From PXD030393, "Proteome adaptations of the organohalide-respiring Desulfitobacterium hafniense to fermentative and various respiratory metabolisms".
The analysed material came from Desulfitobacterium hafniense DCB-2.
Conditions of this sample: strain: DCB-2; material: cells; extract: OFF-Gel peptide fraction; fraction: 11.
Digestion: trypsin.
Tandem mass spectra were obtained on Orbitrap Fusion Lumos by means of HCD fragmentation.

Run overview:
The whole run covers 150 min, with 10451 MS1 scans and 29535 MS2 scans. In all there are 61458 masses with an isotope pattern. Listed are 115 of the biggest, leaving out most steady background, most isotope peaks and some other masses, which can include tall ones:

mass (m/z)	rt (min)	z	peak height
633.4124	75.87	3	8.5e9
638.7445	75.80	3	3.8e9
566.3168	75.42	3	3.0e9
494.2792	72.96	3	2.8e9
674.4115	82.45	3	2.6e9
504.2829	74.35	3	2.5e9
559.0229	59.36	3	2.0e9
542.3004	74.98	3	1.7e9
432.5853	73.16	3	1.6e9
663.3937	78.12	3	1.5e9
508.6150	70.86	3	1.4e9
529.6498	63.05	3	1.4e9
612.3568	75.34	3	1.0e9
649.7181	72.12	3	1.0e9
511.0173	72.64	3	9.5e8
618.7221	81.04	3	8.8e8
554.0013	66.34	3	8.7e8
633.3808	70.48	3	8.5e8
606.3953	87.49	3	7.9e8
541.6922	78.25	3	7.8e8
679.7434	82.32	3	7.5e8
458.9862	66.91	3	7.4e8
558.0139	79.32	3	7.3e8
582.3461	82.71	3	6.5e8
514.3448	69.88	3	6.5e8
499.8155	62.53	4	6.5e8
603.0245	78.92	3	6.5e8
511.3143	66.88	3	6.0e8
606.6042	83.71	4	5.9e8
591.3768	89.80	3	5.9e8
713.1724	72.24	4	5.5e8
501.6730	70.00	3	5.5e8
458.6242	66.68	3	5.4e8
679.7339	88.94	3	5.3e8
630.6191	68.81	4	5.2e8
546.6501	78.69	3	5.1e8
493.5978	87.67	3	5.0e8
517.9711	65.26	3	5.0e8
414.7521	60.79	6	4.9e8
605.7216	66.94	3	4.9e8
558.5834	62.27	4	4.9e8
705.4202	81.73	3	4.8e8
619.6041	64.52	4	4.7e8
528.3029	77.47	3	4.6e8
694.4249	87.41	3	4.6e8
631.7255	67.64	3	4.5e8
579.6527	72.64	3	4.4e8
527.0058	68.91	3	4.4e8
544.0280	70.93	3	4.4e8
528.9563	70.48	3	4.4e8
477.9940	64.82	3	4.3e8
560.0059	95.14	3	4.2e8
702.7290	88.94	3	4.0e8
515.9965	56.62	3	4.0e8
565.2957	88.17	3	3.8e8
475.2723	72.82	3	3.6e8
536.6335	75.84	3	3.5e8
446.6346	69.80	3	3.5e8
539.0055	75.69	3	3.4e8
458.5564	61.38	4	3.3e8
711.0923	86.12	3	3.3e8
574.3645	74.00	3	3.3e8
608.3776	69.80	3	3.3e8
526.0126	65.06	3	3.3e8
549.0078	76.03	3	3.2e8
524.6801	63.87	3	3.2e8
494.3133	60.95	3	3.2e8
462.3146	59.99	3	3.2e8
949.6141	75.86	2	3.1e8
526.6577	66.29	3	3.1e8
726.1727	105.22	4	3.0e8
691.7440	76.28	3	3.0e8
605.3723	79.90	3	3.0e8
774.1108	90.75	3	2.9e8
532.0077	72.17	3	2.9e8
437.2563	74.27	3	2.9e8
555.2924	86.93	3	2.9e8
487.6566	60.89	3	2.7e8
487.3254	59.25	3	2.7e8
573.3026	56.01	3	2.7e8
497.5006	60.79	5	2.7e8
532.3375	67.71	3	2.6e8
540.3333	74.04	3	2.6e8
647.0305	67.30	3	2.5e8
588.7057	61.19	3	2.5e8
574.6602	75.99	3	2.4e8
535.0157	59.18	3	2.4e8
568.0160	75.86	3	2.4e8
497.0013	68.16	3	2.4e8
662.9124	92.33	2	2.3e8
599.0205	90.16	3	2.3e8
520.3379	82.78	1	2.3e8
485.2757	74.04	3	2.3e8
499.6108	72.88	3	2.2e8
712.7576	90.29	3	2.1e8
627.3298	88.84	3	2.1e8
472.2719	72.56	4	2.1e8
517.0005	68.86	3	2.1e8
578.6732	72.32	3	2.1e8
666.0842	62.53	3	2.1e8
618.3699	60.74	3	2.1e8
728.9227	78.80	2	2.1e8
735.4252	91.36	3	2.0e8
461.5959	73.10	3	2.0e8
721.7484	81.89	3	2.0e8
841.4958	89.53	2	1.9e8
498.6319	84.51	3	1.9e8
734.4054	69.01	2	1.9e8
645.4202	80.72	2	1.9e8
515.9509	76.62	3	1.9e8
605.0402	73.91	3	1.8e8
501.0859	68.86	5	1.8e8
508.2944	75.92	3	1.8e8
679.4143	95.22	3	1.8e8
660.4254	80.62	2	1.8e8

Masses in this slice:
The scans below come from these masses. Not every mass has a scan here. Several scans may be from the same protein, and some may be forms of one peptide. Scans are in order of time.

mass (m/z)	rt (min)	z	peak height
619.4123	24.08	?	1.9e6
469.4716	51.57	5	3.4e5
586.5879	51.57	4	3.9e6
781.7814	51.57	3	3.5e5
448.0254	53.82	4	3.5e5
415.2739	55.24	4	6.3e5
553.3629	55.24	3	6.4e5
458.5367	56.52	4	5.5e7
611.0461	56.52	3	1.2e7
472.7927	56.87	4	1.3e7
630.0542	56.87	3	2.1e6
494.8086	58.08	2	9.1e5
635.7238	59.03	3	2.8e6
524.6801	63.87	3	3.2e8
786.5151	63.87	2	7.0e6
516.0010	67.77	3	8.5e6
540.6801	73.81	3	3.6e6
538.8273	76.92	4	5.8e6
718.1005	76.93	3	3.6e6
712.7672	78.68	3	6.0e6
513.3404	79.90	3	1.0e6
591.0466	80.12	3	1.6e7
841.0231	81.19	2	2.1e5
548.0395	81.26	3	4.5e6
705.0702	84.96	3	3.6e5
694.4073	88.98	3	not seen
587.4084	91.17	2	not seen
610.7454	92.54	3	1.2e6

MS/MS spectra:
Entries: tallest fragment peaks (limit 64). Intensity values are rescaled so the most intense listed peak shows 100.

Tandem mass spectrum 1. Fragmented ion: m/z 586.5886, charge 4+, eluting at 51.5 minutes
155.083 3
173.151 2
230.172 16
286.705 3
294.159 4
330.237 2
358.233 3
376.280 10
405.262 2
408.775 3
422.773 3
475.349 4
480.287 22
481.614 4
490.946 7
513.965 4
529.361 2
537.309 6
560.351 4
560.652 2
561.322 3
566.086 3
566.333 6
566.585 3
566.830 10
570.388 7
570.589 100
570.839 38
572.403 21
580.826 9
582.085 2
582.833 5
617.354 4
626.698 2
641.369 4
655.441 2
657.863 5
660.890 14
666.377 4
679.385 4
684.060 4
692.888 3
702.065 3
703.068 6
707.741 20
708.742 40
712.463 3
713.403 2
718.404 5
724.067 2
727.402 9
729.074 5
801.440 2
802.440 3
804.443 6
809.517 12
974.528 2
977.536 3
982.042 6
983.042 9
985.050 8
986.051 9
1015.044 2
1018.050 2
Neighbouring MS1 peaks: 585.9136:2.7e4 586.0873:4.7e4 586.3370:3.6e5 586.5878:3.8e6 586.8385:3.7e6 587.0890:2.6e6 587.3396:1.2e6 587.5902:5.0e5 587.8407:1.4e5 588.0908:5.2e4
Matches:
- [TMT6plex]-QK[TMT6plex]EDNSPGRPGM[Oxidation]PVK[TMT6plex]	very strong, 98%
Source protein: 4Fe-4S ferredoxin iron-sulfur binding domain-containing protein (Dhaf_4394, B8FVJ7)
Peak labels: y1 at 376.28 | y2 at 475.35 | y3 at 572.40 | y3(2+) at 286.71 | y11(2+) at 692.89 | b1 at 358.23 | b3(2+) at 422.77 | b4(2+) at 480.29 | b5(2+) at 537.31 | b6(2+) at 580.83 | b8(2+) at 657.86 | b9(3+) at 490.95 | y4-CH4SO at 655.44 | y5-CH4SO at 712.46 | y6-CH4SO at 809.52 | y11-CH4SO(2+) at 660.89 | y14-NH3(2+) at 985.05 | b9-NH3(2+) at 727.40 | b11-NH3(2+) at 804.44 | a1 at 330.24 | prec-CH4SO(4+) at 570.59 | prec-H2O(4+) at 582.09 | cleaved tag at 230.17 | prec-CH4SO(4+) isotope at 570.84

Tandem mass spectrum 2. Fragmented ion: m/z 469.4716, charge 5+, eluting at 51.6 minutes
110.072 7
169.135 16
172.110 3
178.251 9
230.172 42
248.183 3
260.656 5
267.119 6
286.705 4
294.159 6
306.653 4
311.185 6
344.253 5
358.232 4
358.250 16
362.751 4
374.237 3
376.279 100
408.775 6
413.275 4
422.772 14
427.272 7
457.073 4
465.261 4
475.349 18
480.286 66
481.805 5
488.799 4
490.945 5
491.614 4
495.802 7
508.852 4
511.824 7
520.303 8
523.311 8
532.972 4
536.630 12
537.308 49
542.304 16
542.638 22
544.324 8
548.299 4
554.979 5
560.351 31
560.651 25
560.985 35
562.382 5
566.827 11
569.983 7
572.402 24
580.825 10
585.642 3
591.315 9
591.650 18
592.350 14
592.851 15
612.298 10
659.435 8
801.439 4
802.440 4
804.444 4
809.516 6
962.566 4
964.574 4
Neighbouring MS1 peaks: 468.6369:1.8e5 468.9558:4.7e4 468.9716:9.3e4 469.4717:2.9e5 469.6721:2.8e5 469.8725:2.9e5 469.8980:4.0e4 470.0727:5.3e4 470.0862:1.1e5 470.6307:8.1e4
The same neutral mass as scan 1, in a different charge state and at about the same time. Shared peaks include that scan's b4(2+), b5(2+), b6(2+), b9(3+), y1, y2, y3 and y3(2+).
Matches:
- [TMT6plex]-QK[TMT6plex]EDNSPGRPGM[Oxidation]PVK[TMT6plex]	very strong, 98%
Source protein: 4Fe-4S ferredoxin iron-sulfur binding domain-containing protein (Dhaf_4394, B8FVJ7)
Peak labels: y1 at 376.28 | y2 at 475.35 | y3 at 572.40 | y3(2+) at 286.71 | y9(2+) at 592.35 | b1 at 358.23 | b2(2+) at 358.25 | b3(2+) at 422.77 | b4(2+) at 480.29 | b5(2+) at 537.31 | b6(2+) at 580.83 | b9(3+) at 490.95 | b11(3+) at 542.30 | b12(3+) at 591.32 | y6-CH4SO at 809.52 | y9-CH4SO(2+) at 560.35 | b11-NH3(2+) at 804.44 | internal PGR at 311.19 | internal PGRPG at 465.26 | internal PGRPGM[Oxidation] at 612.30 | cleaved tag at 230.17 | b11(3+) isotope at 542.64 | b12(3+) isotope at 591.65 | y9(2+) isotope at 592.85

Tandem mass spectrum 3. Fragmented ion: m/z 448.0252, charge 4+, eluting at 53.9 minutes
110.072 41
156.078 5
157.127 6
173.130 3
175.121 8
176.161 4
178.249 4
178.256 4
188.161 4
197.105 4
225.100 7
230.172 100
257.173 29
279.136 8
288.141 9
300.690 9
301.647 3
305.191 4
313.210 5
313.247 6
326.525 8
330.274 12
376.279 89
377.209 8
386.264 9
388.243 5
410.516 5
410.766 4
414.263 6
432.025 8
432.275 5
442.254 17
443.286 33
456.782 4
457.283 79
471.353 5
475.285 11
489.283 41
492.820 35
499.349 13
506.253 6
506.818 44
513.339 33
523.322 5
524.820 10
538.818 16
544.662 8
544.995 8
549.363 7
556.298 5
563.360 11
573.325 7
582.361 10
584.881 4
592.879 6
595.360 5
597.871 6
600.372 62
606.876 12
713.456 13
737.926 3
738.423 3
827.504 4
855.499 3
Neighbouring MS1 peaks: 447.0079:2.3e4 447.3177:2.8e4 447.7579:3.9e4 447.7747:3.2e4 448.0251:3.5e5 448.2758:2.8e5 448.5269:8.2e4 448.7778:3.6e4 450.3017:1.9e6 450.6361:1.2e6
Matches:
- [TMT6plex]-M[Oxidation]ENK[TMT6plex]VISHK[TMT6plex]	very strong, 99%
Source protein: Uncharacterized protein (Dhaf_0739, B8FW17)
Peak labels: y1 at 376.28 | y2 at 513.34 | y2(2+) at 257.17 | y3 at 600.37 | y3(2+) at 300.69 | y4 at 713.46 | b1 at 377.21 | b2 at 506.25 | b4(2+) at 489.28 | b5(2+) at 538.82 | b6(2+) at 595.36 | y3-H2O at 582.36 | b2-CH4SO at 442.25 | b3-CH4SO at 556.30 | prec-CH4SO(4+) at 432.03 | immonium H at 110.07 | cleaved tag at 230.17 | prec-CH4SO(4+) isotope at 432.28

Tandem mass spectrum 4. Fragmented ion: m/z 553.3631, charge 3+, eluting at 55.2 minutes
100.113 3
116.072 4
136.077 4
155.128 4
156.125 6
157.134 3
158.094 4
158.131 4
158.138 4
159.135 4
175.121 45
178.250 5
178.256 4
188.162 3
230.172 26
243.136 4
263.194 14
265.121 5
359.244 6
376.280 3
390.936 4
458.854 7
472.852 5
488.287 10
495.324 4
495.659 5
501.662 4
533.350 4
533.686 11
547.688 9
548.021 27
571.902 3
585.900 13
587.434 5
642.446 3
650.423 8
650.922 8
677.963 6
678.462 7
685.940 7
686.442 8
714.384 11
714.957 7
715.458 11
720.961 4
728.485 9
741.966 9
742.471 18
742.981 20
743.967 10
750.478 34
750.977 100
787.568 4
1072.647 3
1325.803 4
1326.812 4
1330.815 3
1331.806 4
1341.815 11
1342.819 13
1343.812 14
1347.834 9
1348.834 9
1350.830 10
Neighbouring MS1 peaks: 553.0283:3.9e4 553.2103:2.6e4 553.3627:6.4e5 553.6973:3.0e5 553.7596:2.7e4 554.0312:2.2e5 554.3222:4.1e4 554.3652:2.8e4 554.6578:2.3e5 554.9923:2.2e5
Matches:
- [TMT6plex]-K[TMT6plex]K[TMT6plex]PEQ[Deamidated]ALR	very strong, 99%
Source protein: Methyl-accepting chemotaxis sensory transducer (Dhaf_4393, B8FVJ6)
Peak labels: y1 at 175.12 | y3 at 359.24 | y4 at 488.29 | y6 at 714.38 | b1 at 587.43 | b2(2+) at 472.85 | b4(2+) at 585.90 | b5(2+) at 650.42 | b6(2+) at 685.94 | y1-NH3 at 158.09 | prec-NH3(3+) at 547.69 | cleaved tag at 230.17 | b5(2+) isotope at 650.92 | b6(2+) isotope at 686.44

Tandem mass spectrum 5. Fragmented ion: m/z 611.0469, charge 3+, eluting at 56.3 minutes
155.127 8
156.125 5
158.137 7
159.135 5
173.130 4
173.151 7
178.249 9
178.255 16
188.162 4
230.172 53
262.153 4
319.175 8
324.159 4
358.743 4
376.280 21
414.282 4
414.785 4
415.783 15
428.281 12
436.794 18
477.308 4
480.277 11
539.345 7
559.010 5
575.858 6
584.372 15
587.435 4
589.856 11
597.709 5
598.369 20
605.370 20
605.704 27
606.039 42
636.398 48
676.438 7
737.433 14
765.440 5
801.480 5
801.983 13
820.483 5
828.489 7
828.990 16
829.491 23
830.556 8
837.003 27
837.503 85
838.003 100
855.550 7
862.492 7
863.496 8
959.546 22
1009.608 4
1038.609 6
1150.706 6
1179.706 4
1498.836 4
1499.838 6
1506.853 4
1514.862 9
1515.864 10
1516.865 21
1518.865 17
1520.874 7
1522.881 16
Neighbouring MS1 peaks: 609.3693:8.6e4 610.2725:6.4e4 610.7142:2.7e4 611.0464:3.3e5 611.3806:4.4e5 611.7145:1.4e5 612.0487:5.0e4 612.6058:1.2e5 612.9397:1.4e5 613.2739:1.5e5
Matches:
- [TMT6plex]-K[TMT6plex]ERPPEPYK[TMT6plex]	very strong, 99%
Source protein: Large ribosomal subunit protein uL6 (rplF, B8G1Y1)
Peak labels: y1 at 376.28 | y2 at 539.35 | y3 at 636.40 | y4 at 765.44 | y5 at 862.49 | y6 at 959.55 | y6(2+) at 480.28 | b1 at 587.44 | b2(2+) at 358.74 | b3(2+) at 436.79 | b6(2+) at 598.37 | b3-NH3 at 855.55 | b3-NH3(2+) at 428.28 | b6-NH3(2+) at 589.86 | prec-NH3(3+) at 605.37 | internal PPE at 324.16 | cleaved tag at 230.17 | prec-NH3(3+) isotope at 605.70 | prec-NH3(3+) 2nd isotope at 606.04

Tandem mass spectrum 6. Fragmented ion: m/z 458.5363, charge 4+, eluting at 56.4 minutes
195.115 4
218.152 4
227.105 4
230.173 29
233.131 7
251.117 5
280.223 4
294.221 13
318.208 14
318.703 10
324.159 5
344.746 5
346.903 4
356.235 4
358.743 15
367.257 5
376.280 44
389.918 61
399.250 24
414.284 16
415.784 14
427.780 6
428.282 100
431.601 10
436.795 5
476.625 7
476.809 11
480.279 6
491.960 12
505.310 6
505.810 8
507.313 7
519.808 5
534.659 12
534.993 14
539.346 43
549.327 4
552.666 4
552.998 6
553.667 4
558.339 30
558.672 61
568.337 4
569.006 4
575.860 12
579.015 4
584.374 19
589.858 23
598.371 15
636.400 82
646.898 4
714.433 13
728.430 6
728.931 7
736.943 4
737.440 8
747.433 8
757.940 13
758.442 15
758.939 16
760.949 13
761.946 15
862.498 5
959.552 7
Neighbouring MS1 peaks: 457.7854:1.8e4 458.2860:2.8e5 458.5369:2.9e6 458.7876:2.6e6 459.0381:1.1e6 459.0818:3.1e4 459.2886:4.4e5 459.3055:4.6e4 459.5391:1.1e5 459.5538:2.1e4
Same neutral mass as scan 5, at another charge and at about the same time. The peaks in common include that scan's b3(2+), b6(2+), y1, y2, y3, y5, y6 and y6(2+).
Matches:
- [TMT6plex]-K[TMT6plex]ERPPEPYK[TMT6plex]	very strong, 99%
Source protein: Large ribosomal subunit protein uL6 (rplF, B8G1Y1)
Peak labels: y1 at 376.28 | y2 at 539.35 | y3 at 636.40 | y3(2+) at 318.70 | y5 at 862.50 | y6 at 959.55 | y6(2+) at 480.28 | b1(2+) at 294.22 | b2(2+) at 358.74 | b3(2+) at 436.80 | b5(3+) at 356.24 | b6(2+) at 598.37 | b6(3+) at 399.25 | b7(2+) at 646.90 | b7(3+) at 431.60 | b8(2+) at 728.43 | y4-H2O at 747.43 | y7-H2O(2+) at 549.33 | b3-NH3(2+) at 428.28 | b4-NH3(2+) at 476.81 | b6-NH3(2+) at 589.86 | internal PP at 195.12 | internal PE at 227.11 | internal PPE at 324.16 | cleaved tag at 230.17 | b8(2+) isotope at 728.93

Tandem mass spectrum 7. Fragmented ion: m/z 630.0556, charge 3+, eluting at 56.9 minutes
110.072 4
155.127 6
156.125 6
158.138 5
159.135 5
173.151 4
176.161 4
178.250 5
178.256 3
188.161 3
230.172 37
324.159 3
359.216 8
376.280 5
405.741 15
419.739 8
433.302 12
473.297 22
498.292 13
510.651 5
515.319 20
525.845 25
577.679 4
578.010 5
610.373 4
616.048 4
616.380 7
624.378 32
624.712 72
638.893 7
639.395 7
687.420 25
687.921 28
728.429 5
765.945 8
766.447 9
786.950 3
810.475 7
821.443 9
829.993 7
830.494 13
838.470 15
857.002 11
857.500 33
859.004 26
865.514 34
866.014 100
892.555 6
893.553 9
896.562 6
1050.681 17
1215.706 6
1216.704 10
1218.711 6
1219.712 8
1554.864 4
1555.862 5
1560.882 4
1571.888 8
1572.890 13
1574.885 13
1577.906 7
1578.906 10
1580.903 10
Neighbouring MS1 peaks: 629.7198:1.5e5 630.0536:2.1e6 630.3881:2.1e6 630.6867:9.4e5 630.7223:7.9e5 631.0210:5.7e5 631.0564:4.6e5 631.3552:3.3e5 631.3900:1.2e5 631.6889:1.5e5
Matches:
- [TMT6plex]-ERPPEPYK[TMT6plex]GK[TMT6plex]	very strong, 99%
Source protein: Large ribosomal subunit protein uL6 (rplF, B8G1Y1)
Peak labels: y1 at 376.28 | y2 at 433.30 | y5 at 1050.68 | y5(2+) at 525.85 | y7(2+) at 638.89 | y8(2+) at 687.42 | y9(3+) at 510.65 | b1 at 359.22 | b2 at 515.32 | b5 at 838.47 | b5(2+) at 419.74 | b8(2+) at 728.43 | b2-NH3 at 498.29 | b5-NH3 at 821.44 | a5 at 810.48 | prec-NH3(3+) at 624.38 | internal PPE at 324.16 | cleaved tag at 230.17 | y7(2+) isotope at 639.40 | y8(2+) isotope at 687.92

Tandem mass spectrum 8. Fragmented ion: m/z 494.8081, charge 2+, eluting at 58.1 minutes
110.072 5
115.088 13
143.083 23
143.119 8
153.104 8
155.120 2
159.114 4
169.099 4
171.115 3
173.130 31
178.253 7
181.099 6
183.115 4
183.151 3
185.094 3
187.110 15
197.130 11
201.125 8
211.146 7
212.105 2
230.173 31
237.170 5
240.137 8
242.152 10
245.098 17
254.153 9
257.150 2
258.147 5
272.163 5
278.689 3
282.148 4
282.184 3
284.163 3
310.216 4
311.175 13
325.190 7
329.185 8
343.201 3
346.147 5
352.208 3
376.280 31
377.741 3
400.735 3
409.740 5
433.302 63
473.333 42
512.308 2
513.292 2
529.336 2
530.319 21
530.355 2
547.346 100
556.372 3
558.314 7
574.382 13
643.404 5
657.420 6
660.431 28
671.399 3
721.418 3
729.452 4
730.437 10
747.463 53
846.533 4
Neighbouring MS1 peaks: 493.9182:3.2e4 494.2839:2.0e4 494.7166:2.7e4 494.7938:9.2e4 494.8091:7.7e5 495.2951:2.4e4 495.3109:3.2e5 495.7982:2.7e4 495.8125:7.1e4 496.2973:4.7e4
Matches:
- AAVSLNGK[TMT6plex]	very strong, 99%
Source protein: Citryl-CoA lyase (Dhaf_3086, B8G048)
Peak labels: y1 at 376.28 | y2 at 433.30 | y3 at 547.35 | y4 at 660.43 | y5 at 747.46 | y6 at 846.53 | b2 at 143.08 | b3 at 242.15 | b4 at 329.19 | y3-H2O at 529.34 | y3-NH3 at 530.32 | y4-NH3 at 643.40 | y5-H2O at 729.45 | y5-NH3 at 730.44 | b4-H2O at 311.18 | a2 at 115.09 | internal AV-CO at 143.12 | internal VS-CO at 159.11 | internal VS-H2O at 169.10 | internal AV at 171.12 | internal SL-CO at 173.13 | internal SL-H2O at 183.12 | internal VS at 187.11 | internal SL at 201.13 | internal AVS-H2O at 240.14 | internal AVS at 258.15 | cleaved tag at 230.17

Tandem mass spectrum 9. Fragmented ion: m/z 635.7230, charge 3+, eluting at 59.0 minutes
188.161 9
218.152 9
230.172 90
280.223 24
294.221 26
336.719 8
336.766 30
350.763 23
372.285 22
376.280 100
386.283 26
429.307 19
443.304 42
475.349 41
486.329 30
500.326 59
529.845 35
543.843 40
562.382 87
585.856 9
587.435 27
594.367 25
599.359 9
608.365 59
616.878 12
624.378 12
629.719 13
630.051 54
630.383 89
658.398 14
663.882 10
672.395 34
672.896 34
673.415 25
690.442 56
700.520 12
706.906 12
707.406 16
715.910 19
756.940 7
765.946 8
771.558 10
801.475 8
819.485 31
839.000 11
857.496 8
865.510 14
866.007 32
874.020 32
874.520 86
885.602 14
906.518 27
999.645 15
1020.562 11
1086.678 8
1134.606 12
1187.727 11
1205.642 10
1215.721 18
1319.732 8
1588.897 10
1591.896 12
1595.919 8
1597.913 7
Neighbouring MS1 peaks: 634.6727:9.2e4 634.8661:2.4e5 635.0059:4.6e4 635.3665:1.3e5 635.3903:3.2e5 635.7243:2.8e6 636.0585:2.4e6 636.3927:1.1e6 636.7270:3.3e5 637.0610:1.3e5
Matches:
- [TMT6plex]-K[TMT6plex]LANNSEQSVK[TMT6plex]	very strong, 99%
Source protein: Methyl-accepting chemotaxis sensory transducer (Dhaf_4393, B8FVJ6)
Peak labels: y1 at 376.28 | y2 at 475.35 | y3 at 562.38 | y4 at 690.44 | y5 at 819.49 | y6 at 906.52 | y7 at 1020.56 | y8 at 1134.61 | y9 at 1205.64 | b1 at 587.44 | b1(2+) at 294.22 | b2 at 700.52 | b2(2+) at 350.76 | b3 at 771.56 | b3(2+) at 386.28 | b4 at 885.60 | b4(2+) at 443.30 | b5 at 999.65 | b5(2+) at 500.33 | b6 at 1086.68 | b6(2+) at 543.84 | b7 at 1215.72 | b7(2+) at 608.37 | b8(2+) at 672.40 | b9(2+) at 715.91 | y4-NH3 at 673.42 | y4-H2O(2+) at 336.72 | y5-H2O at 801.48 | b7-H2O(2+) at 599.36 | b8-NH3(2+) at 663.88 | b9-H2O(2+) at 706.91 | a7 at 1187.73 | prec-H2O(3+) at 629.72 | prec-NH3(3+) at 630.05 | cleaved tag at 230.17 | prec-NH3(3+) isotope at 630.38 | b8(2+) isotope at 672.90 | b9-H2O(2+) isotope at 707.41

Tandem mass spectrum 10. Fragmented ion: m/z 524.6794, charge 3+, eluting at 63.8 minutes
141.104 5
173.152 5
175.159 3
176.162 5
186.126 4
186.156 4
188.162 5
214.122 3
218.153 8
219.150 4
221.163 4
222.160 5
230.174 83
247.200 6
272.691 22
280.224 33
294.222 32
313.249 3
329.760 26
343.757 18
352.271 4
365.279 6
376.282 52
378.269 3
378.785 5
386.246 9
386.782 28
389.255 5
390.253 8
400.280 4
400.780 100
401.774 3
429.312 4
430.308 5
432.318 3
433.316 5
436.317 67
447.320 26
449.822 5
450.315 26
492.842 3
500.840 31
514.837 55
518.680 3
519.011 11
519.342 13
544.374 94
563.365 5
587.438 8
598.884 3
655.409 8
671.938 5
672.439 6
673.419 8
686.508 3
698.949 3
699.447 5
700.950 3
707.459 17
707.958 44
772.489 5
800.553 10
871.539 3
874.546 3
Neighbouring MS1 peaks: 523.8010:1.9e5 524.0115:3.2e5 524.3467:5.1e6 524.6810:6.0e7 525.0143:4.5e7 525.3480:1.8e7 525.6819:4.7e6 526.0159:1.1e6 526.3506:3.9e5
Matches:
- [TMT6plex]-K[TMT6plex]VNVEPAK[TMT6plex]	very strong, 99%
Source protein: ATP-dependent RNA helicase CshA (Dhaf_3118, B8G080)
Peak labels: y1 at 376.28 | y2 at 447.32 | y3 at 544.37 | y3(2+) at 272.69 | y4 at 673.42 | y5 at 772.49 | b1 at 587.44 | b1(2+) at 294.22 | b2 at 686.51 | b2(2+) at 343.76 | b3 at 800.55 | b3(2+) at 400.78 | b4(2+) at 450.32 | b5(2+) at 514.84 | b6(2+) at 563.37 | b7(2+) at 598.88 | y2-H2O at 429.31 | y4-H2O at 655.41 | prec-H2O(3+) at 518.68 | prec-NH3(3+) at 519.01 | internal VN-CO at 186.13 | internal VN at 214.12 | cleaved tag at 230.17 | prec-NH3(3+) isotope at 519.34

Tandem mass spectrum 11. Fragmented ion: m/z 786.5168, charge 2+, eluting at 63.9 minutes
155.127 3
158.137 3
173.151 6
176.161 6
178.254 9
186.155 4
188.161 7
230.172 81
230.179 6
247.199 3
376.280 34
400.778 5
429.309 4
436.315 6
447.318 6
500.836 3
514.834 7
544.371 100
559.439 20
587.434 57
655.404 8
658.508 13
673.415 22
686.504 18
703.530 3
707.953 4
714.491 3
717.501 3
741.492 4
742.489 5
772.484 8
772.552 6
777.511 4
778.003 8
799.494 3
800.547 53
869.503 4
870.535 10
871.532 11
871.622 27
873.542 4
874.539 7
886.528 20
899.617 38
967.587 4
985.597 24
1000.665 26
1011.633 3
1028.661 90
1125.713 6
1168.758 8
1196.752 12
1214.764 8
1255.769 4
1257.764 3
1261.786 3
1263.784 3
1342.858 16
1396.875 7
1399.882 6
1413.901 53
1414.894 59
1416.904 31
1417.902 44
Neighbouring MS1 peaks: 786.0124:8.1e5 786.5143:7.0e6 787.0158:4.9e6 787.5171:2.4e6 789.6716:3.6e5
Same neutral mass as scan 10, in a different charge state and at about the same time. Recurring here: that scan's b2, b3, b5(2+), y1, y2, y3, y4 and y5.
Matches:
- [TMT6plex]-K[TMT6plex]VNVEPAK[TMT6plex]	very strong, 99%
Source protein: ATP-dependent RNA helicase CshA (Dhaf_3118, B8G080)
Peak labels: y1 at 376.28 | y2 at 447.32 | y3 at 544.37 | y4 at 673.42 | y5 at 772.48 | y6 at 886.53 | y7 at 985.60 | b1 at 587.43 | b2 at 686.50 | b3 at 800.55 | b4 at 899.62 | b5 at 1028.66 | b5(2+) at 514.83 | b6 at 1125.71 | b7 at 1196.75 | y2-H2O at 429.31 | y4-H2O at 655.40 | y6-NH3 at 869.50 | y7-H2O at 967.59 | b5-NH3 at 1011.63 | a1 at 559.44 | a2 at 658.51 | a3 at 772.55 | a4 at 871.62 | a5 at 1000.67 | a7 at 1168.76 | prec-H2O(2+) at 777.51 | prec-NH3(2+) at 778.00 | cleaved tag at 230.17

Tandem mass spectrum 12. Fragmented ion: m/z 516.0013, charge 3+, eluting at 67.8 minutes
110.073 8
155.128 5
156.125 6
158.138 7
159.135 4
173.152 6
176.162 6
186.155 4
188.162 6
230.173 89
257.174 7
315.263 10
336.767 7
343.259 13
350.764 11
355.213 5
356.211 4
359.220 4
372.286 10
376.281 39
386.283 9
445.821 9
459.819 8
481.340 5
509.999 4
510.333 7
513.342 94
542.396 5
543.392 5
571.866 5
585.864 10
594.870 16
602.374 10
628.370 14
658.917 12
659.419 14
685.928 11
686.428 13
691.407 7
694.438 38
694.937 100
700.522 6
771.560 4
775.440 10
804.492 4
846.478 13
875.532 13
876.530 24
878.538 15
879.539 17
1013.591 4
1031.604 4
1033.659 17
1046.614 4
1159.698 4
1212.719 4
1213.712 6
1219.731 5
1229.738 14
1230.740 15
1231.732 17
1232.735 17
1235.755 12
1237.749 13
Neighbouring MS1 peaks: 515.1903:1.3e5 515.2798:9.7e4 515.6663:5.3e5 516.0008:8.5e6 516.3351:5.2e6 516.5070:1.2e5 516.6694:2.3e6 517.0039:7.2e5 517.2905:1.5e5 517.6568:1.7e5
Matches:
- [TMT6plex]-LK[TMT6plex]AFDHK[TMT6plex]	very strong, 99%
Source protein: Small ribosomal subunit protein uS10 (rpsJ, B8G1W5)
Peak labels: y1 at 376.28 | y2 at 513.34 | y2(2+) at 257.17 | y3 at 628.37 | y4 at 775.44 | y5 at 846.48 | y6(2+) at 602.37 | b1 at 343.26 | b2 at 700.52 | b2(2+) at 350.76 | b3 at 771.56 | b3(2+) at 386.28 | b4(2+) at 459.82 | b5 at 1033.66 | b6(2+) at 585.86 | a1 at 315.26 | prec-H2O(3+) at 510.00 | internal K[TMT6plex]AFD at 691.41 | immonium H at 110.07 | cleaved tag at 230.17 | prec-H2O(3+) isotope at 510.33

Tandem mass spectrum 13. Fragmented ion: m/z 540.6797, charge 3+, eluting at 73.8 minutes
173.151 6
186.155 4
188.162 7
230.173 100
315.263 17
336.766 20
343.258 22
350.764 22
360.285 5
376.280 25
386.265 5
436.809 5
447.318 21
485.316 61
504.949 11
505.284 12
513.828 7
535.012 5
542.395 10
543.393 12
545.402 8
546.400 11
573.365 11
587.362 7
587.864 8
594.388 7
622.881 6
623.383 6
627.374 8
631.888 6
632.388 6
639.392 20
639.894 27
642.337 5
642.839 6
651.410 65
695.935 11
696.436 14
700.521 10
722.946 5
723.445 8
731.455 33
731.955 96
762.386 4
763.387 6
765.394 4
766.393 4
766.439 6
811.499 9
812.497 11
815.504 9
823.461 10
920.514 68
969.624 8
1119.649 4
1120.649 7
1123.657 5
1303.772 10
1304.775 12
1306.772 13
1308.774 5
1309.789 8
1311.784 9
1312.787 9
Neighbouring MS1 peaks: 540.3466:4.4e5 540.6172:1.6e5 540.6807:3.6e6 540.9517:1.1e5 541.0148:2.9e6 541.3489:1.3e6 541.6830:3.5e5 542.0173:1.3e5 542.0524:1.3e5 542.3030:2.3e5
Matches:
- [TMT6plex]-IK[TMT6plex]PGDGFAK[TMT6plex]	very strong, 99%
Source protein: o-succinylbenzoate synthase (menC, B8FTZ2)
Peak labels: y1 at 376.28 | y2 at 447.32 | y3 at 594.39 | y4 at 651.41 | y5 at 766.44 | y6 at 823.46 | y7 at 920.51 | y8(2+) at 639.39 | b1 at 343.26 | b2 at 700.52 | b2(2+) at 350.76 | b5 at 969.62 | b5(2+) at 485.32 | b6(2+) at 513.83 | b7(2+) at 587.36 | b8(2+) at 622.88 | a1 at 315.26 | internal K[TMT6plex]PGD at 627.37 | cleaved tag at 230.17 | b7(2+) isotope at 587.86 | b8(2+) isotope at 623.38 | y8(2+) isotope at 639.89

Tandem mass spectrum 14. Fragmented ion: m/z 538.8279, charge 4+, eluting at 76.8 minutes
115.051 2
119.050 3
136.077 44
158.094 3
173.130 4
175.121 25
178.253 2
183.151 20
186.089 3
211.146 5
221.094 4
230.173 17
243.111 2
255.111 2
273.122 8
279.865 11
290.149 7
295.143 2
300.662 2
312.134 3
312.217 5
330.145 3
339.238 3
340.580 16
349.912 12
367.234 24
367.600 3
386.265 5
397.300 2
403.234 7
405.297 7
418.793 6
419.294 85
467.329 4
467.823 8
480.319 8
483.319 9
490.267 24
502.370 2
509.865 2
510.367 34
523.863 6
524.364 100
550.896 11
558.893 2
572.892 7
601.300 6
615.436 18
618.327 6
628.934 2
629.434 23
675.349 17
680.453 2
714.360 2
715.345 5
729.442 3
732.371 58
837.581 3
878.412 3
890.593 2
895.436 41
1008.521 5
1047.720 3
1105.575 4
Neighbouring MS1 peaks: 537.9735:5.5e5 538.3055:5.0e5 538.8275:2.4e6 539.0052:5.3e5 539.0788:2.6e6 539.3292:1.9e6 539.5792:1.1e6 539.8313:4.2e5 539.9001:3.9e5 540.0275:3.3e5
Matches:
- [TMT6plex]-HIK[TMT6plex]PLPIYGGQSIDR	very strong, 99%
Source protein: ATP-dependent RNA helicase CshA (Dhaf_3118, B8G080)
Peak labels: y1 at 175.12 | y2 at 290.15 | y3 at 403.23 | y4 at 490.27 | y5 at 618.33 | y6 at 675.35 | y7 at 732.37 | y8 at 895.44 | y9 at 1008.52 | y10 at 1105.58 | b1 at 367.23 | b2 at 480.32 | b3 at 837.58 | b3(2+) at 419.29 | b3(3+) at 279.87 | b4(2+) at 467.82 | b4(3+) at 312.22 | b5 at 1047.72 | b5(2+) at 524.36 | b5(3+) at 349.91 | b6(2+) at 572.89 | b7(2+) at 629.43 | y1-NH3 at 158.09 | y2-NH3 at 273.12 | y5-NH3 at 601.30 | y5-H2O(2+) at 300.66 | y7-H2O at 714.36 | y7-NH3 at 715.35 | y8-NH3 at 878.41 | a1 at 339.24 | internal GG at 115.05 | internal PL-CO at 183.15 | internal GQ at 186.09 | internal PL at 211.15 | internal YG at 221.09 | internal GGQ at 243.11 | internal GGQS at 330.15 | immonium Y at 136.08 | cleaved tag at 230.17

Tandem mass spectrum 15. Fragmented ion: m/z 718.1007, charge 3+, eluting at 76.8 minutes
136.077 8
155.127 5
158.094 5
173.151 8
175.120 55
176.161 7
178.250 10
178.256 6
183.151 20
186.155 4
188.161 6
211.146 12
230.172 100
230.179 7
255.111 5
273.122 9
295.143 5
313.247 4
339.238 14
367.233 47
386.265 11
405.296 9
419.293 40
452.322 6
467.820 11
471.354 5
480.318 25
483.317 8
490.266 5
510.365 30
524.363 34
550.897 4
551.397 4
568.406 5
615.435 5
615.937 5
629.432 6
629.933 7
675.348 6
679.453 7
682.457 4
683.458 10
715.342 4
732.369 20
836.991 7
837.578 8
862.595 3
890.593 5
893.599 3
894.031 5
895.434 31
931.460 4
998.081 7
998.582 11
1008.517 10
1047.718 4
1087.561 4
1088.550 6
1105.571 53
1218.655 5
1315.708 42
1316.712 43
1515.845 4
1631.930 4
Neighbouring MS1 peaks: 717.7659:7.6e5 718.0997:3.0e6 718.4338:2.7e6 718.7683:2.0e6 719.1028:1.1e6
The same neutral mass as scan 14, in a different charge state and at about the same time. The peaks in common include scan 14's b7(2+), y1, y4, y6, y7, y8, y9 and y10.
Matches:
- [TMT6plex]-HIK[TMT6plex]PLPIYGGQSIDR	very strong, 99%
Source protein: ATP-dependent RNA helicase CshA (Dhaf_3118, B8G080)
Peak labels: y1 at 175.12 | y4 at 490.27 | y6 at 675.35 | y7 at 732.37 | y8 at 895.43 | y9 at 1008.52 | y10 at 1105.57 | y11 at 1218.66 | y12 at 1315.71 | y13(2+) at 836.99 | b1 at 367.23 | b2 at 480.32 | b3 at 837.58 | b3(2+) at 419.29 | b4(2+) at 467.82 | b5 at 1047.72 | b5(2+) at 524.36 | b7(2+) at 629.43 | y1-NH3 at 158.09 | y2-NH3 at 273.12 | y7-NH3 at 715.34 | y10-H2O at 1087.56 | y10-NH3 at 1088.55 | a1 at 339.24 | a2 at 452.32 | internal PL-CO at 183.15 | internal PL at 211.15 | internal IK[TMT6plex] at 471.35 | internal IK[TMT6plex]P at 568.41 | immonium Y at 136.08 | cleaved tag at 230.17 | b7(2+) isotope at 629.93 | y12 isotope at 1316.71

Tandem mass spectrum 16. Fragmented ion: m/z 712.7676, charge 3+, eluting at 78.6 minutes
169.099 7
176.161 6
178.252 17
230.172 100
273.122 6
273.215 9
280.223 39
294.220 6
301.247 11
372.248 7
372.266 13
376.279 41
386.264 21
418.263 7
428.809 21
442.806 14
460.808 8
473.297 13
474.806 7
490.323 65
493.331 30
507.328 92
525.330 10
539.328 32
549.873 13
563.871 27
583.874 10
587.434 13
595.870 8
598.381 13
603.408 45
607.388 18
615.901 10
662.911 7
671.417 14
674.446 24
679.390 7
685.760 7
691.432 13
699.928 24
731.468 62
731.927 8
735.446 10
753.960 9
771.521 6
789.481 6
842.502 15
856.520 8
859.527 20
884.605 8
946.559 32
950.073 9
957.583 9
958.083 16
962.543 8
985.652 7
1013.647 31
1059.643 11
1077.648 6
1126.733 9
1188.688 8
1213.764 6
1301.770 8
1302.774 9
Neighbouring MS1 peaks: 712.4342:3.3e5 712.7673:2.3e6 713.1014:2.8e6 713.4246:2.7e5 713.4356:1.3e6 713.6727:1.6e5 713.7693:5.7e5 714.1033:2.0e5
Matches:
- [TMT6plex]-K[TMT6plex]M[Oxidation]TLELSQGALNK[TMT6plex]	very strong, 99%
Source protein: Chaperone protein ClpB (clpB, B8FXB9)
Peak labels: y1 at 376.28 | y2 at 490.32 | y3 at 603.41 | y4 at 674.45 | y5 at 731.47 | y6 at 859.53 | y7 at 946.56 | y8 at 1059.64 | y9 at 1188.69 | y10 at 1301.77 | b1 at 587.43 | b1(2+) at 294.22 | b3(2+) at 418.26 | b4(2+) at 474.81 | b5 at 1077.65 | b5(2+) at 539.33 | b6(2+) at 595.87 | b9(2+) at 731.93 | y2-NH3 at 473.30 | y6-NH3 at 842.50 | b3-CH4SO at 771.52 | b4-CH4SO at 884.61 | b5-CH4SO at 1013.65 | b6-CH4SO at 1126.73 | b7-CH4SO at 1213.76 | prec-CH4SO(3+) at 691.43 | internal SQG at 273.12 | cleaved tag at 230.17 | y10 isotope at 1302.77

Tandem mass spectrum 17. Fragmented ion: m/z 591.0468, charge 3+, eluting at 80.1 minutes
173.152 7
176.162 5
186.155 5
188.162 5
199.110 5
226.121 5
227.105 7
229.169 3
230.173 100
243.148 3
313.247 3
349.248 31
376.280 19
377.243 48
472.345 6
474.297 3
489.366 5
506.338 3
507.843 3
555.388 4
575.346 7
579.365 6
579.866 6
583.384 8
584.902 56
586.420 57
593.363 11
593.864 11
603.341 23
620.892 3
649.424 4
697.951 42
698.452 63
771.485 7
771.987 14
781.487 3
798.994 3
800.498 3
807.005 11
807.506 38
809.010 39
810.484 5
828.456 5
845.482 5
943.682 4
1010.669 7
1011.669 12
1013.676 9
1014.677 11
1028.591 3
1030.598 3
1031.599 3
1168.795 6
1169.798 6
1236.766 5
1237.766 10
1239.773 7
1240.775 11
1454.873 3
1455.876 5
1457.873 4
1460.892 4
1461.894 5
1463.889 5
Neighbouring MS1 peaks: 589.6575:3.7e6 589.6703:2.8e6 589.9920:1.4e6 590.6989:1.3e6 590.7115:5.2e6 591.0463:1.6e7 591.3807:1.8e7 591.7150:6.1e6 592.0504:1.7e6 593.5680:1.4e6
Matches:
- [TMT6plex]-FPEPQK[TMT6plex]PLK[TMT6plex]	very strong, 99%
Source protein: 4Fe-4S ferredoxin iron-sulfur binding domain-containing protein (Dhaf_4394, B8FVJ7)
Peak labels: y1 at 376.28 | y2 at 489.37 | y3 at 586.42 | y4 at 943.68 | y4(2+) at 472.35 | y6 at 1168.80 | y6(2+) at 584.90 | y7(2+) at 649.42 | y8(2+) at 697.95 | b1 at 377.24 | b2 at 474.30 | b3 at 603.34 | b5 at 828.46 | b6(2+) at 593.36 | a1 at 349.25 | a3 at 575.35 | internal PQK[TMT6plex] at 583.38 | cleaved tag at 230.17 | b6(2+) isotope at 593.86 | y8(2+) isotope at 698.45 | y6 isotope at 1169.80

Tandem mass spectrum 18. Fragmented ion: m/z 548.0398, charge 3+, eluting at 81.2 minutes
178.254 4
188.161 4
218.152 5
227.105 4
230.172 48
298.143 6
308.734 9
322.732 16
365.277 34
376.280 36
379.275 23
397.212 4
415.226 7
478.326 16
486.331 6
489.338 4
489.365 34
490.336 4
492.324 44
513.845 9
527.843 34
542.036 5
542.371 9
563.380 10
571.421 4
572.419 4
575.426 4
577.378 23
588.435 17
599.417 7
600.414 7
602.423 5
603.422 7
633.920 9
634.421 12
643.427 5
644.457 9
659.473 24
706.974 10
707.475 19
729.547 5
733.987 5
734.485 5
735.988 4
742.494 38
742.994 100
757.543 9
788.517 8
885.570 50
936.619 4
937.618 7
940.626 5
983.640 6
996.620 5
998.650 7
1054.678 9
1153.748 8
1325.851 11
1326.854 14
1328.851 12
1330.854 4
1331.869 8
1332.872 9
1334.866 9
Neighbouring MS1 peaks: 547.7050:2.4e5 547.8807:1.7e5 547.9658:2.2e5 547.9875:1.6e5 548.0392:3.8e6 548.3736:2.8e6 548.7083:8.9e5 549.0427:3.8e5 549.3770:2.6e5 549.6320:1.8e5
Matches:
- [TMT6plex]-GK[TMT6plex]LPEAVLK[TMT6plex]	very strong, 99%
Source protein: Arsenite-activated ATPase ArsA (Dhaf_1189, B8G132)
Peak labels: y1 at 376.28 | y2 at 489.37 | y3 at 588.44 | y4 at 659.47 | y5 at 788.52 | y6 at 885.57 | y7 at 998.65 | b2 at 644.46 | b2(2+) at 322.73 | b3 at 757.54 | b3(2+) at 379.28 | b5 at 983.64 | b5(2+) at 492.32 | b6 at 1054.68 | b6(2+) at 527.84 | b7 at 1153.75 | b7(2+) at 577.38 | b8(2+) at 633.92 | a3 at 729.55 | prec-H2O(3+) at 542.04 | internal PE at 227.11 | internal PEA at 298.14 | internal PEAV at 397.21 | cleaved tag at 230.17 | prec-H2O(3+) isotope at 542.37 | b8(2+) isotope at 634.42

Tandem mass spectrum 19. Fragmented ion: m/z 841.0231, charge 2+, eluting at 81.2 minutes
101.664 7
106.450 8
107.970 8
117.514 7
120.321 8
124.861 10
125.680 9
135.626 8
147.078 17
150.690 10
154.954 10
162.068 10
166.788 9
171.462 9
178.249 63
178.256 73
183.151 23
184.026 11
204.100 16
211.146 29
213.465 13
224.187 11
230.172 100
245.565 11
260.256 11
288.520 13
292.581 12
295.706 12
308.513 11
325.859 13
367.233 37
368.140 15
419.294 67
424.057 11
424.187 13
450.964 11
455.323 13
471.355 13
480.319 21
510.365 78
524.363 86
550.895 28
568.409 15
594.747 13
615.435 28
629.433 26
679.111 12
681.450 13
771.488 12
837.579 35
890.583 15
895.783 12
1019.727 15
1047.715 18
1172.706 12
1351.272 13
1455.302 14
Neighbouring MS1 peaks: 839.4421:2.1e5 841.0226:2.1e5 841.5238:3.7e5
Relative to scan 15, the neutral mass is about 471.25 Da lighter. Recurring here: that scan's b1, b2, b3, b5, b5(2+) and b7(2+). Moved by the same mass: scan 15's y6 to 204.10 (y2 here), y8 to 424.19 (y4 here).
Matches:
- [TMT6plex]-HIK[TMT6plex]PLPIYGGQ	very strong, 99%
Source protein: ATP-dependent RNA helicase CshA (Dhaf_3118, B8G080)
Peak labels: y1 at 147.08 | y2 at 204.10 | y4 at 424.19 | b1 at 367.23 | b2 at 480.32 | b3 at 837.58 | b5 at 1047.72 | b5(2+) at 524.36 | b7(2+) at 629.43 | a5 at 1019.73 | internal IK[TMT6plex]P at 568.41 | cleaved tag at 230.17

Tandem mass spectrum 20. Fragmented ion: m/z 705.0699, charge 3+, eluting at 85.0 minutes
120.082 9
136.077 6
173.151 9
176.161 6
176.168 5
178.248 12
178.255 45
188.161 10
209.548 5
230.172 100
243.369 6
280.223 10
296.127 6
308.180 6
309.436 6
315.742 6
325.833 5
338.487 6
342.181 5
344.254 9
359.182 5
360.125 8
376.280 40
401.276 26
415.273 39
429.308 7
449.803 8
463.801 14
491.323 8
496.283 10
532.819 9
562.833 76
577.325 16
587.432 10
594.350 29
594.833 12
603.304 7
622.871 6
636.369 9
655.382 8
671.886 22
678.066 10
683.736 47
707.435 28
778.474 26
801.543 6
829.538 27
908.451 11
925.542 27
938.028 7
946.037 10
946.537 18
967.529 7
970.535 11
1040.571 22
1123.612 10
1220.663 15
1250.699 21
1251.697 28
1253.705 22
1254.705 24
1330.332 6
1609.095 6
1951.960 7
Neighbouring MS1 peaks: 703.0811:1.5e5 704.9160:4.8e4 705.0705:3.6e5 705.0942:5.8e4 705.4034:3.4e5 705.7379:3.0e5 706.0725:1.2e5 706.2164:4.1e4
Matches:
- [TMT6plex]-K[TMT6plex]QNPM[Oxidation]DFALW[Dioxidation]K[TMT6plex]	strong, 90%
Source protein: Cysteine--tRNA ligase (cysS, B8G1U2)
Peak labels: y1 at 376.28 | y2 at 594.35 | y3 at 707.44 | y4 at 778.47 | y5 at 925.54 | y6 at 1040.57 | b1 at 587.43 | b3 at 829.54 | b3(2+) at 415.27 | b4(2+) at 463.80 | b6(2+) at 594.83 | y2-NH3 at 577.33 | y7-CH4SO at 1123.61 | y8-CH4SO at 1220.66 | a3 at 801.54 | prec-CH4SO(3+) at 683.74 | internal PM[Oxidation]D at 360.13 | immonium F at 120.08 | cleaved tag at 230.17

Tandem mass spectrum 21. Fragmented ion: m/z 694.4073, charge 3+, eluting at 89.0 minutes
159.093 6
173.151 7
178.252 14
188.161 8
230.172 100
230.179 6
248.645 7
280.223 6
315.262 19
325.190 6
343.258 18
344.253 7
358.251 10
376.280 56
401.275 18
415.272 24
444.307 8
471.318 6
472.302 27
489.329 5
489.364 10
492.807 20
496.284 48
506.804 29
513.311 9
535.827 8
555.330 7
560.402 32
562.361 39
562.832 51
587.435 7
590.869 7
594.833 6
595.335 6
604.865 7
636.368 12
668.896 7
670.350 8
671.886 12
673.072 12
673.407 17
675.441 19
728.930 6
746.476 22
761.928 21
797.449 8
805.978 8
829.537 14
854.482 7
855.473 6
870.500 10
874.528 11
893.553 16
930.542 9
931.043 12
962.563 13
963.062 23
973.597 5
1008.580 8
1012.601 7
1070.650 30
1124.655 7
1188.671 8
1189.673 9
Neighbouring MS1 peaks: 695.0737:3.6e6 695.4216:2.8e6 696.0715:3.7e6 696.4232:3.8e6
Compared with scan 20, this peptide measures about 31.99 Da lighter. Recurring here: scan 20's b1, b3, b3(2+), b6(2+) and y1. Moved by the same mass: that scan's y2 to 562.36, y3 to 675.44, y5 to 893.55, y6 to 1008.58.
Matches:
- [TMT6plex]-K[TMT6plex]QNPM[Oxidation]DFALWK[TMT6plex]	very strong, 99%
Source protein: Cysteine--tRNA ligase (cysS, B8G1U2)
Peak labels: y1 at 376.28 | y2 at 562.36 | y3 at 675.44 | y5 at 893.55 | y6 at 1008.58 | b1 at 587.44 | b2(2+) at 358.25 | b3 at 829.54 | b3(2+) at 415.27 | b6(2+) at 594.83 | y6-NH3(2+) at 496.28 | y8-CH4SO at 1188.67 | b6-CH4SO at 1124.66 | prec-CH4SO(3+) at 673.07 | immonium W at 159.09 | cleaved tag at 230.17 | b6(2+) isotope at 595.34 | prec-CH4SO(3+) isotope at 673.41 | y8-CH4SO isotope at 1189.67

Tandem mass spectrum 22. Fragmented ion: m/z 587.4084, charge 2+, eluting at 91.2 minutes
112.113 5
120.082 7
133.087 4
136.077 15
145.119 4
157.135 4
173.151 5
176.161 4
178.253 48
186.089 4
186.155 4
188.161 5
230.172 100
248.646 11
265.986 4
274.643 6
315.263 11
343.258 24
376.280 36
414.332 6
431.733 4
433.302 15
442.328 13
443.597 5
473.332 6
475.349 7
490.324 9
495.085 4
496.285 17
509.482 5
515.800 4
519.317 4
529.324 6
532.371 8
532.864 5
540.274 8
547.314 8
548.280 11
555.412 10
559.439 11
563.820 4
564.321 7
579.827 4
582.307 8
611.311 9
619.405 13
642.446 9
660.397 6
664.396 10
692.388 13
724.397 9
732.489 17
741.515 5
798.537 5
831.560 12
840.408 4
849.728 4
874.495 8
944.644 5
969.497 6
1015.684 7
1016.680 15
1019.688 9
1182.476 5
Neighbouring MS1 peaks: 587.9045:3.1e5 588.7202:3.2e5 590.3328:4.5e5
Matches:
- [TMT6plex]-LVLSVGK[TMT6plex]	very strong, 99%
Source protein: Large ribosomal subunit protein uL6 (rplF, B8G1Y1)
Peak labels: y1 at 376.28 | y2 at 433.30 | y3 at 532.37 | y4 at 619.41 | y5 at 732.49 | y6 at 831.56 | b1 at 343.26 | b2 at 442.33 | b3 at 555.41 | b4 at 642.45 | b5 at 741.52 | b6 at 798.54 | a1 at 315.26 | a2 at 414.33 | cleaved tag at 230.17

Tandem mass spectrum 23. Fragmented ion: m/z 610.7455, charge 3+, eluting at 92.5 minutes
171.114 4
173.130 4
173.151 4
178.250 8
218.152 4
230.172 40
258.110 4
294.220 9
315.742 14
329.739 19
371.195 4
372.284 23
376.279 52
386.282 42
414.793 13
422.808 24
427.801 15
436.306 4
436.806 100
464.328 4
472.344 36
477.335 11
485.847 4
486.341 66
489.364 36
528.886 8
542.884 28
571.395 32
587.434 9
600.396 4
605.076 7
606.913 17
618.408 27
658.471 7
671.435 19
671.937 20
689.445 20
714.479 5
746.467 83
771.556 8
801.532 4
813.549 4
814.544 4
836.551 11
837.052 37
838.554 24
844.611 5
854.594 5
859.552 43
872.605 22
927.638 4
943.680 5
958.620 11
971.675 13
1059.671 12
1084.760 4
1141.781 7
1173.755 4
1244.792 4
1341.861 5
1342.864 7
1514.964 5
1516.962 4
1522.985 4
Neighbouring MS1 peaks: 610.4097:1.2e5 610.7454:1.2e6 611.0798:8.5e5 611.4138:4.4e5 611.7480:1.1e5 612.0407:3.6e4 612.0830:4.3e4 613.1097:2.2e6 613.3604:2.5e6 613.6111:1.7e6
Matches:
- [TMT6plex]-K[TMT6plex]ALTVLGAEIK[TMT6plex]	very strong, 99%
Source protein: Ribosomal RNA small subunit methyltransferase G (rsmG, Q24MA0)
Peak labels: y1 at 376.28 | y2 at 489.36 | y3 at 618.41 | y4 at 689.45 | y5 at 746.47 | y6 at 859.55 | y7 at 958.62 | y8 at 1059.67 | b1 at 587.43 | b1(2+) at 294.22 | b2 at 658.47 | b2(2+) at 329.74 | b3 at 771.56 | b3(2+) at 386.28 | b4 at 872.61 | b4(2+) at 436.81 | b5 at 971.68 | b5(2+) at 486.34 | b6 at 1084.76 | b6(2+) at 542.88 | b7 at 1141.78 | b7(2+) at 571.40 | b8(2+) at 606.91 | b9 at 1341.86 | b9(2+) at 671.44 | y3-H2O at 600.40 | b4-H2O at 854.59 | b4-H2O(2+) at 427.80 | b5-H2O(2+) at 477.34 | a4 at 844.61 | a5 at 943.68 | prec-NH3(3+) at 605.08 | internal LG at 171.11 | internal GAE at 258.11 | internal LGAE at 371.20 | cleaved tag at 230.17 | b9(2+) isotope at 671.94 | b9 isotope at 1342.86

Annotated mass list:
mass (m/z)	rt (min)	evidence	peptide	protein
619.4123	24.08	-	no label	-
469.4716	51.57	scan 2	[TMT6plex]-QK[TMT6plex]EDNSPGRPGM[Oxidation]PVK[TMT6plex]	4Fe-4S ferredoxin iron-sulfur binding domain-containing protein (B8FVJ7)
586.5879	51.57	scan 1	[TMT6plex]-QK[TMT6plex]EDNSPGRPGM[Oxidation]PVK[TMT6plex]	4Fe-4S ferredoxin iron-sulfur binding domain-containing protein (B8FVJ7)
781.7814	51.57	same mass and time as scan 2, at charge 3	[TMT6plex]-QK[TMT6plex]EDNSPGRPGM[Oxidation]PVK[TMT6plex]	4Fe-4S ferredoxin iron-sulfur binding domain-containing protein (B8FVJ7)
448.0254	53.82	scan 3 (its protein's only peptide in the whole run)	[TMT6plex]-M[Oxidation]ENK[TMT6plex]VISHK[TMT6plex]	Uncharacterized protein (B8FW17) (rests on one peptide)
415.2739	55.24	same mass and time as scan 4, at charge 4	[TMT6plex]-K[TMT6plex]K[TMT6plex]PEQ[Deamidated]ALR	Methyl-accepting chemotaxis sensory transducer (B8FVJ6)
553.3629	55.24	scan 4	[TMT6plex]-K[TMT6plex]K[TMT6plex]PEQ[Deamidated]ALR	Methyl-accepting chemotaxis sensory transducer (B8FVJ6)
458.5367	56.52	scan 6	[TMT6plex]-K[TMT6plex]ERPPEPYK[TMT6plex]	rplF
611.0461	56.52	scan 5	[TMT6plex]-K[TMT6plex]ERPPEPYK[TMT6plex]	rplF
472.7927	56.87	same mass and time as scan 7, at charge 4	[TMT6plex]-ERPPEPYK[TMT6plex]GK[TMT6plex]	rplF
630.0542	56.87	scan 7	[TMT6plex]-ERPPEPYK[TMT6plex]GK[TMT6plex]	rplF
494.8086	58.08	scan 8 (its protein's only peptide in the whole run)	AAVSLNGK[TMT6plex]	Citryl-CoA lyase (B8G048) (rests on one peptide)
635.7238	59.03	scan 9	[TMT6plex]-K[TMT6plex]LANNSEQSVK[TMT6plex]	Methyl-accepting chemotaxis sensory transducer (B8FVJ6)
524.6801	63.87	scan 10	[TMT6plex]-K[TMT6plex]VNVEPAK[TMT6plex]	ATP-dependent RNA helicase CshA (B8G080)
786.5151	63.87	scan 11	[TMT6plex]-K[TMT6plex]VNVEPAK[TMT6plex]	ATP-dependent RNA helicase CshA (B8G080)
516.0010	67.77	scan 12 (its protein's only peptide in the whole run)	[TMT6plex]-LK[TMT6plex]AFDHK[TMT6plex]	rpsJ (rests on one peptide)
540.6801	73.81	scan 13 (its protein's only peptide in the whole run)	[TMT6plex]-IK[TMT6plex]PGDGFAK[TMT6plex]	menC (rests on one peptide)
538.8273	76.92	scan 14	[TMT6plex]-HIK[TMT6plex]PLPIYGGQSIDR	ATP-dependent RNA helicase CshA (B8G080)
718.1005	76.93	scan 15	[TMT6plex]-HIK[TMT6plex]PLPIYGGQSIDR	ATP-dependent RNA helicase CshA (B8G080)
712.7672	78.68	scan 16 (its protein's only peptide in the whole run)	[TMT6plex]-K[TMT6plex]M[Oxidation]TLELSQGALNK[TMT6plex]	clpB (rests on one peptide)
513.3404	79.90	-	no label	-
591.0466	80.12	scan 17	[TMT6plex]-FPEPQK[TMT6plex]PLK[TMT6plex]	4Fe-4S ferredoxin iron-sulfur binding domain-containing protein (B8FVJ7)
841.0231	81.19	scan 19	[TMT6plex]-HIK[TMT6plex]PLPIYGGQ	ATP-dependent RNA helicase CshA (B8G080)
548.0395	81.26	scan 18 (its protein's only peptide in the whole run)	[TMT6plex]-GK[TMT6plex]LPEAVLK[TMT6plex]	Arsenite-activated ATPase ArsA (B8G132) (rests on one peptide)
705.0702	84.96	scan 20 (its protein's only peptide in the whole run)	[TMT6plex]-K[TMT6plex]QNPM[Oxidation]DFALW[Dioxidation]K[TMT6plex]	cysS (rests on one peptide)
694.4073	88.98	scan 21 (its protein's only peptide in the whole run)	[TMT6plex]-K[TMT6plex]QNPM[Oxidation]DFALWK[TMT6plex]	cysS (rests on one peptide)
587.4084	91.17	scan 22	[TMT6plex]-LVLSVGK[TMT6plex]	rplF
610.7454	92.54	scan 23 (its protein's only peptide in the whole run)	[TMT6plex]-K[TMT6plex]ALTVLGAEIK[TMT6plex]	rsmG (rests on one peptide)

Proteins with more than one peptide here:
- Scans 1, 2 and 17: 2 peptides of 4Fe-4S ferredoxin iron-sulfur binding domain-containing protein (Dhaf_4394, B8FVJ7). These scans cover residues 74-82 and 282-296 of its 356 residues.
- Scans 4 and 9: 2 peptides of Methyl-accepting chemotaxis sensory transducer (Dhaf_4393, B8FVJ6). These scans cover residues 129-136 and 312-322 of its 415 residues.
- Scans 5, 6, 7 and 22: 3 peptides of Large ribosomal subunit protein uL6 (rplF, B8G1Y1). These scans cover residues 103-109 and 150-160 of its 184 residues.
- Scans 10, 11, 14, 15 and 19: 3 peptides of ATP-dependent RNA helicase CshA (Dhaf_3118, B8G080). These scans cover residues 103-117 and 521-528 of its 530 residues.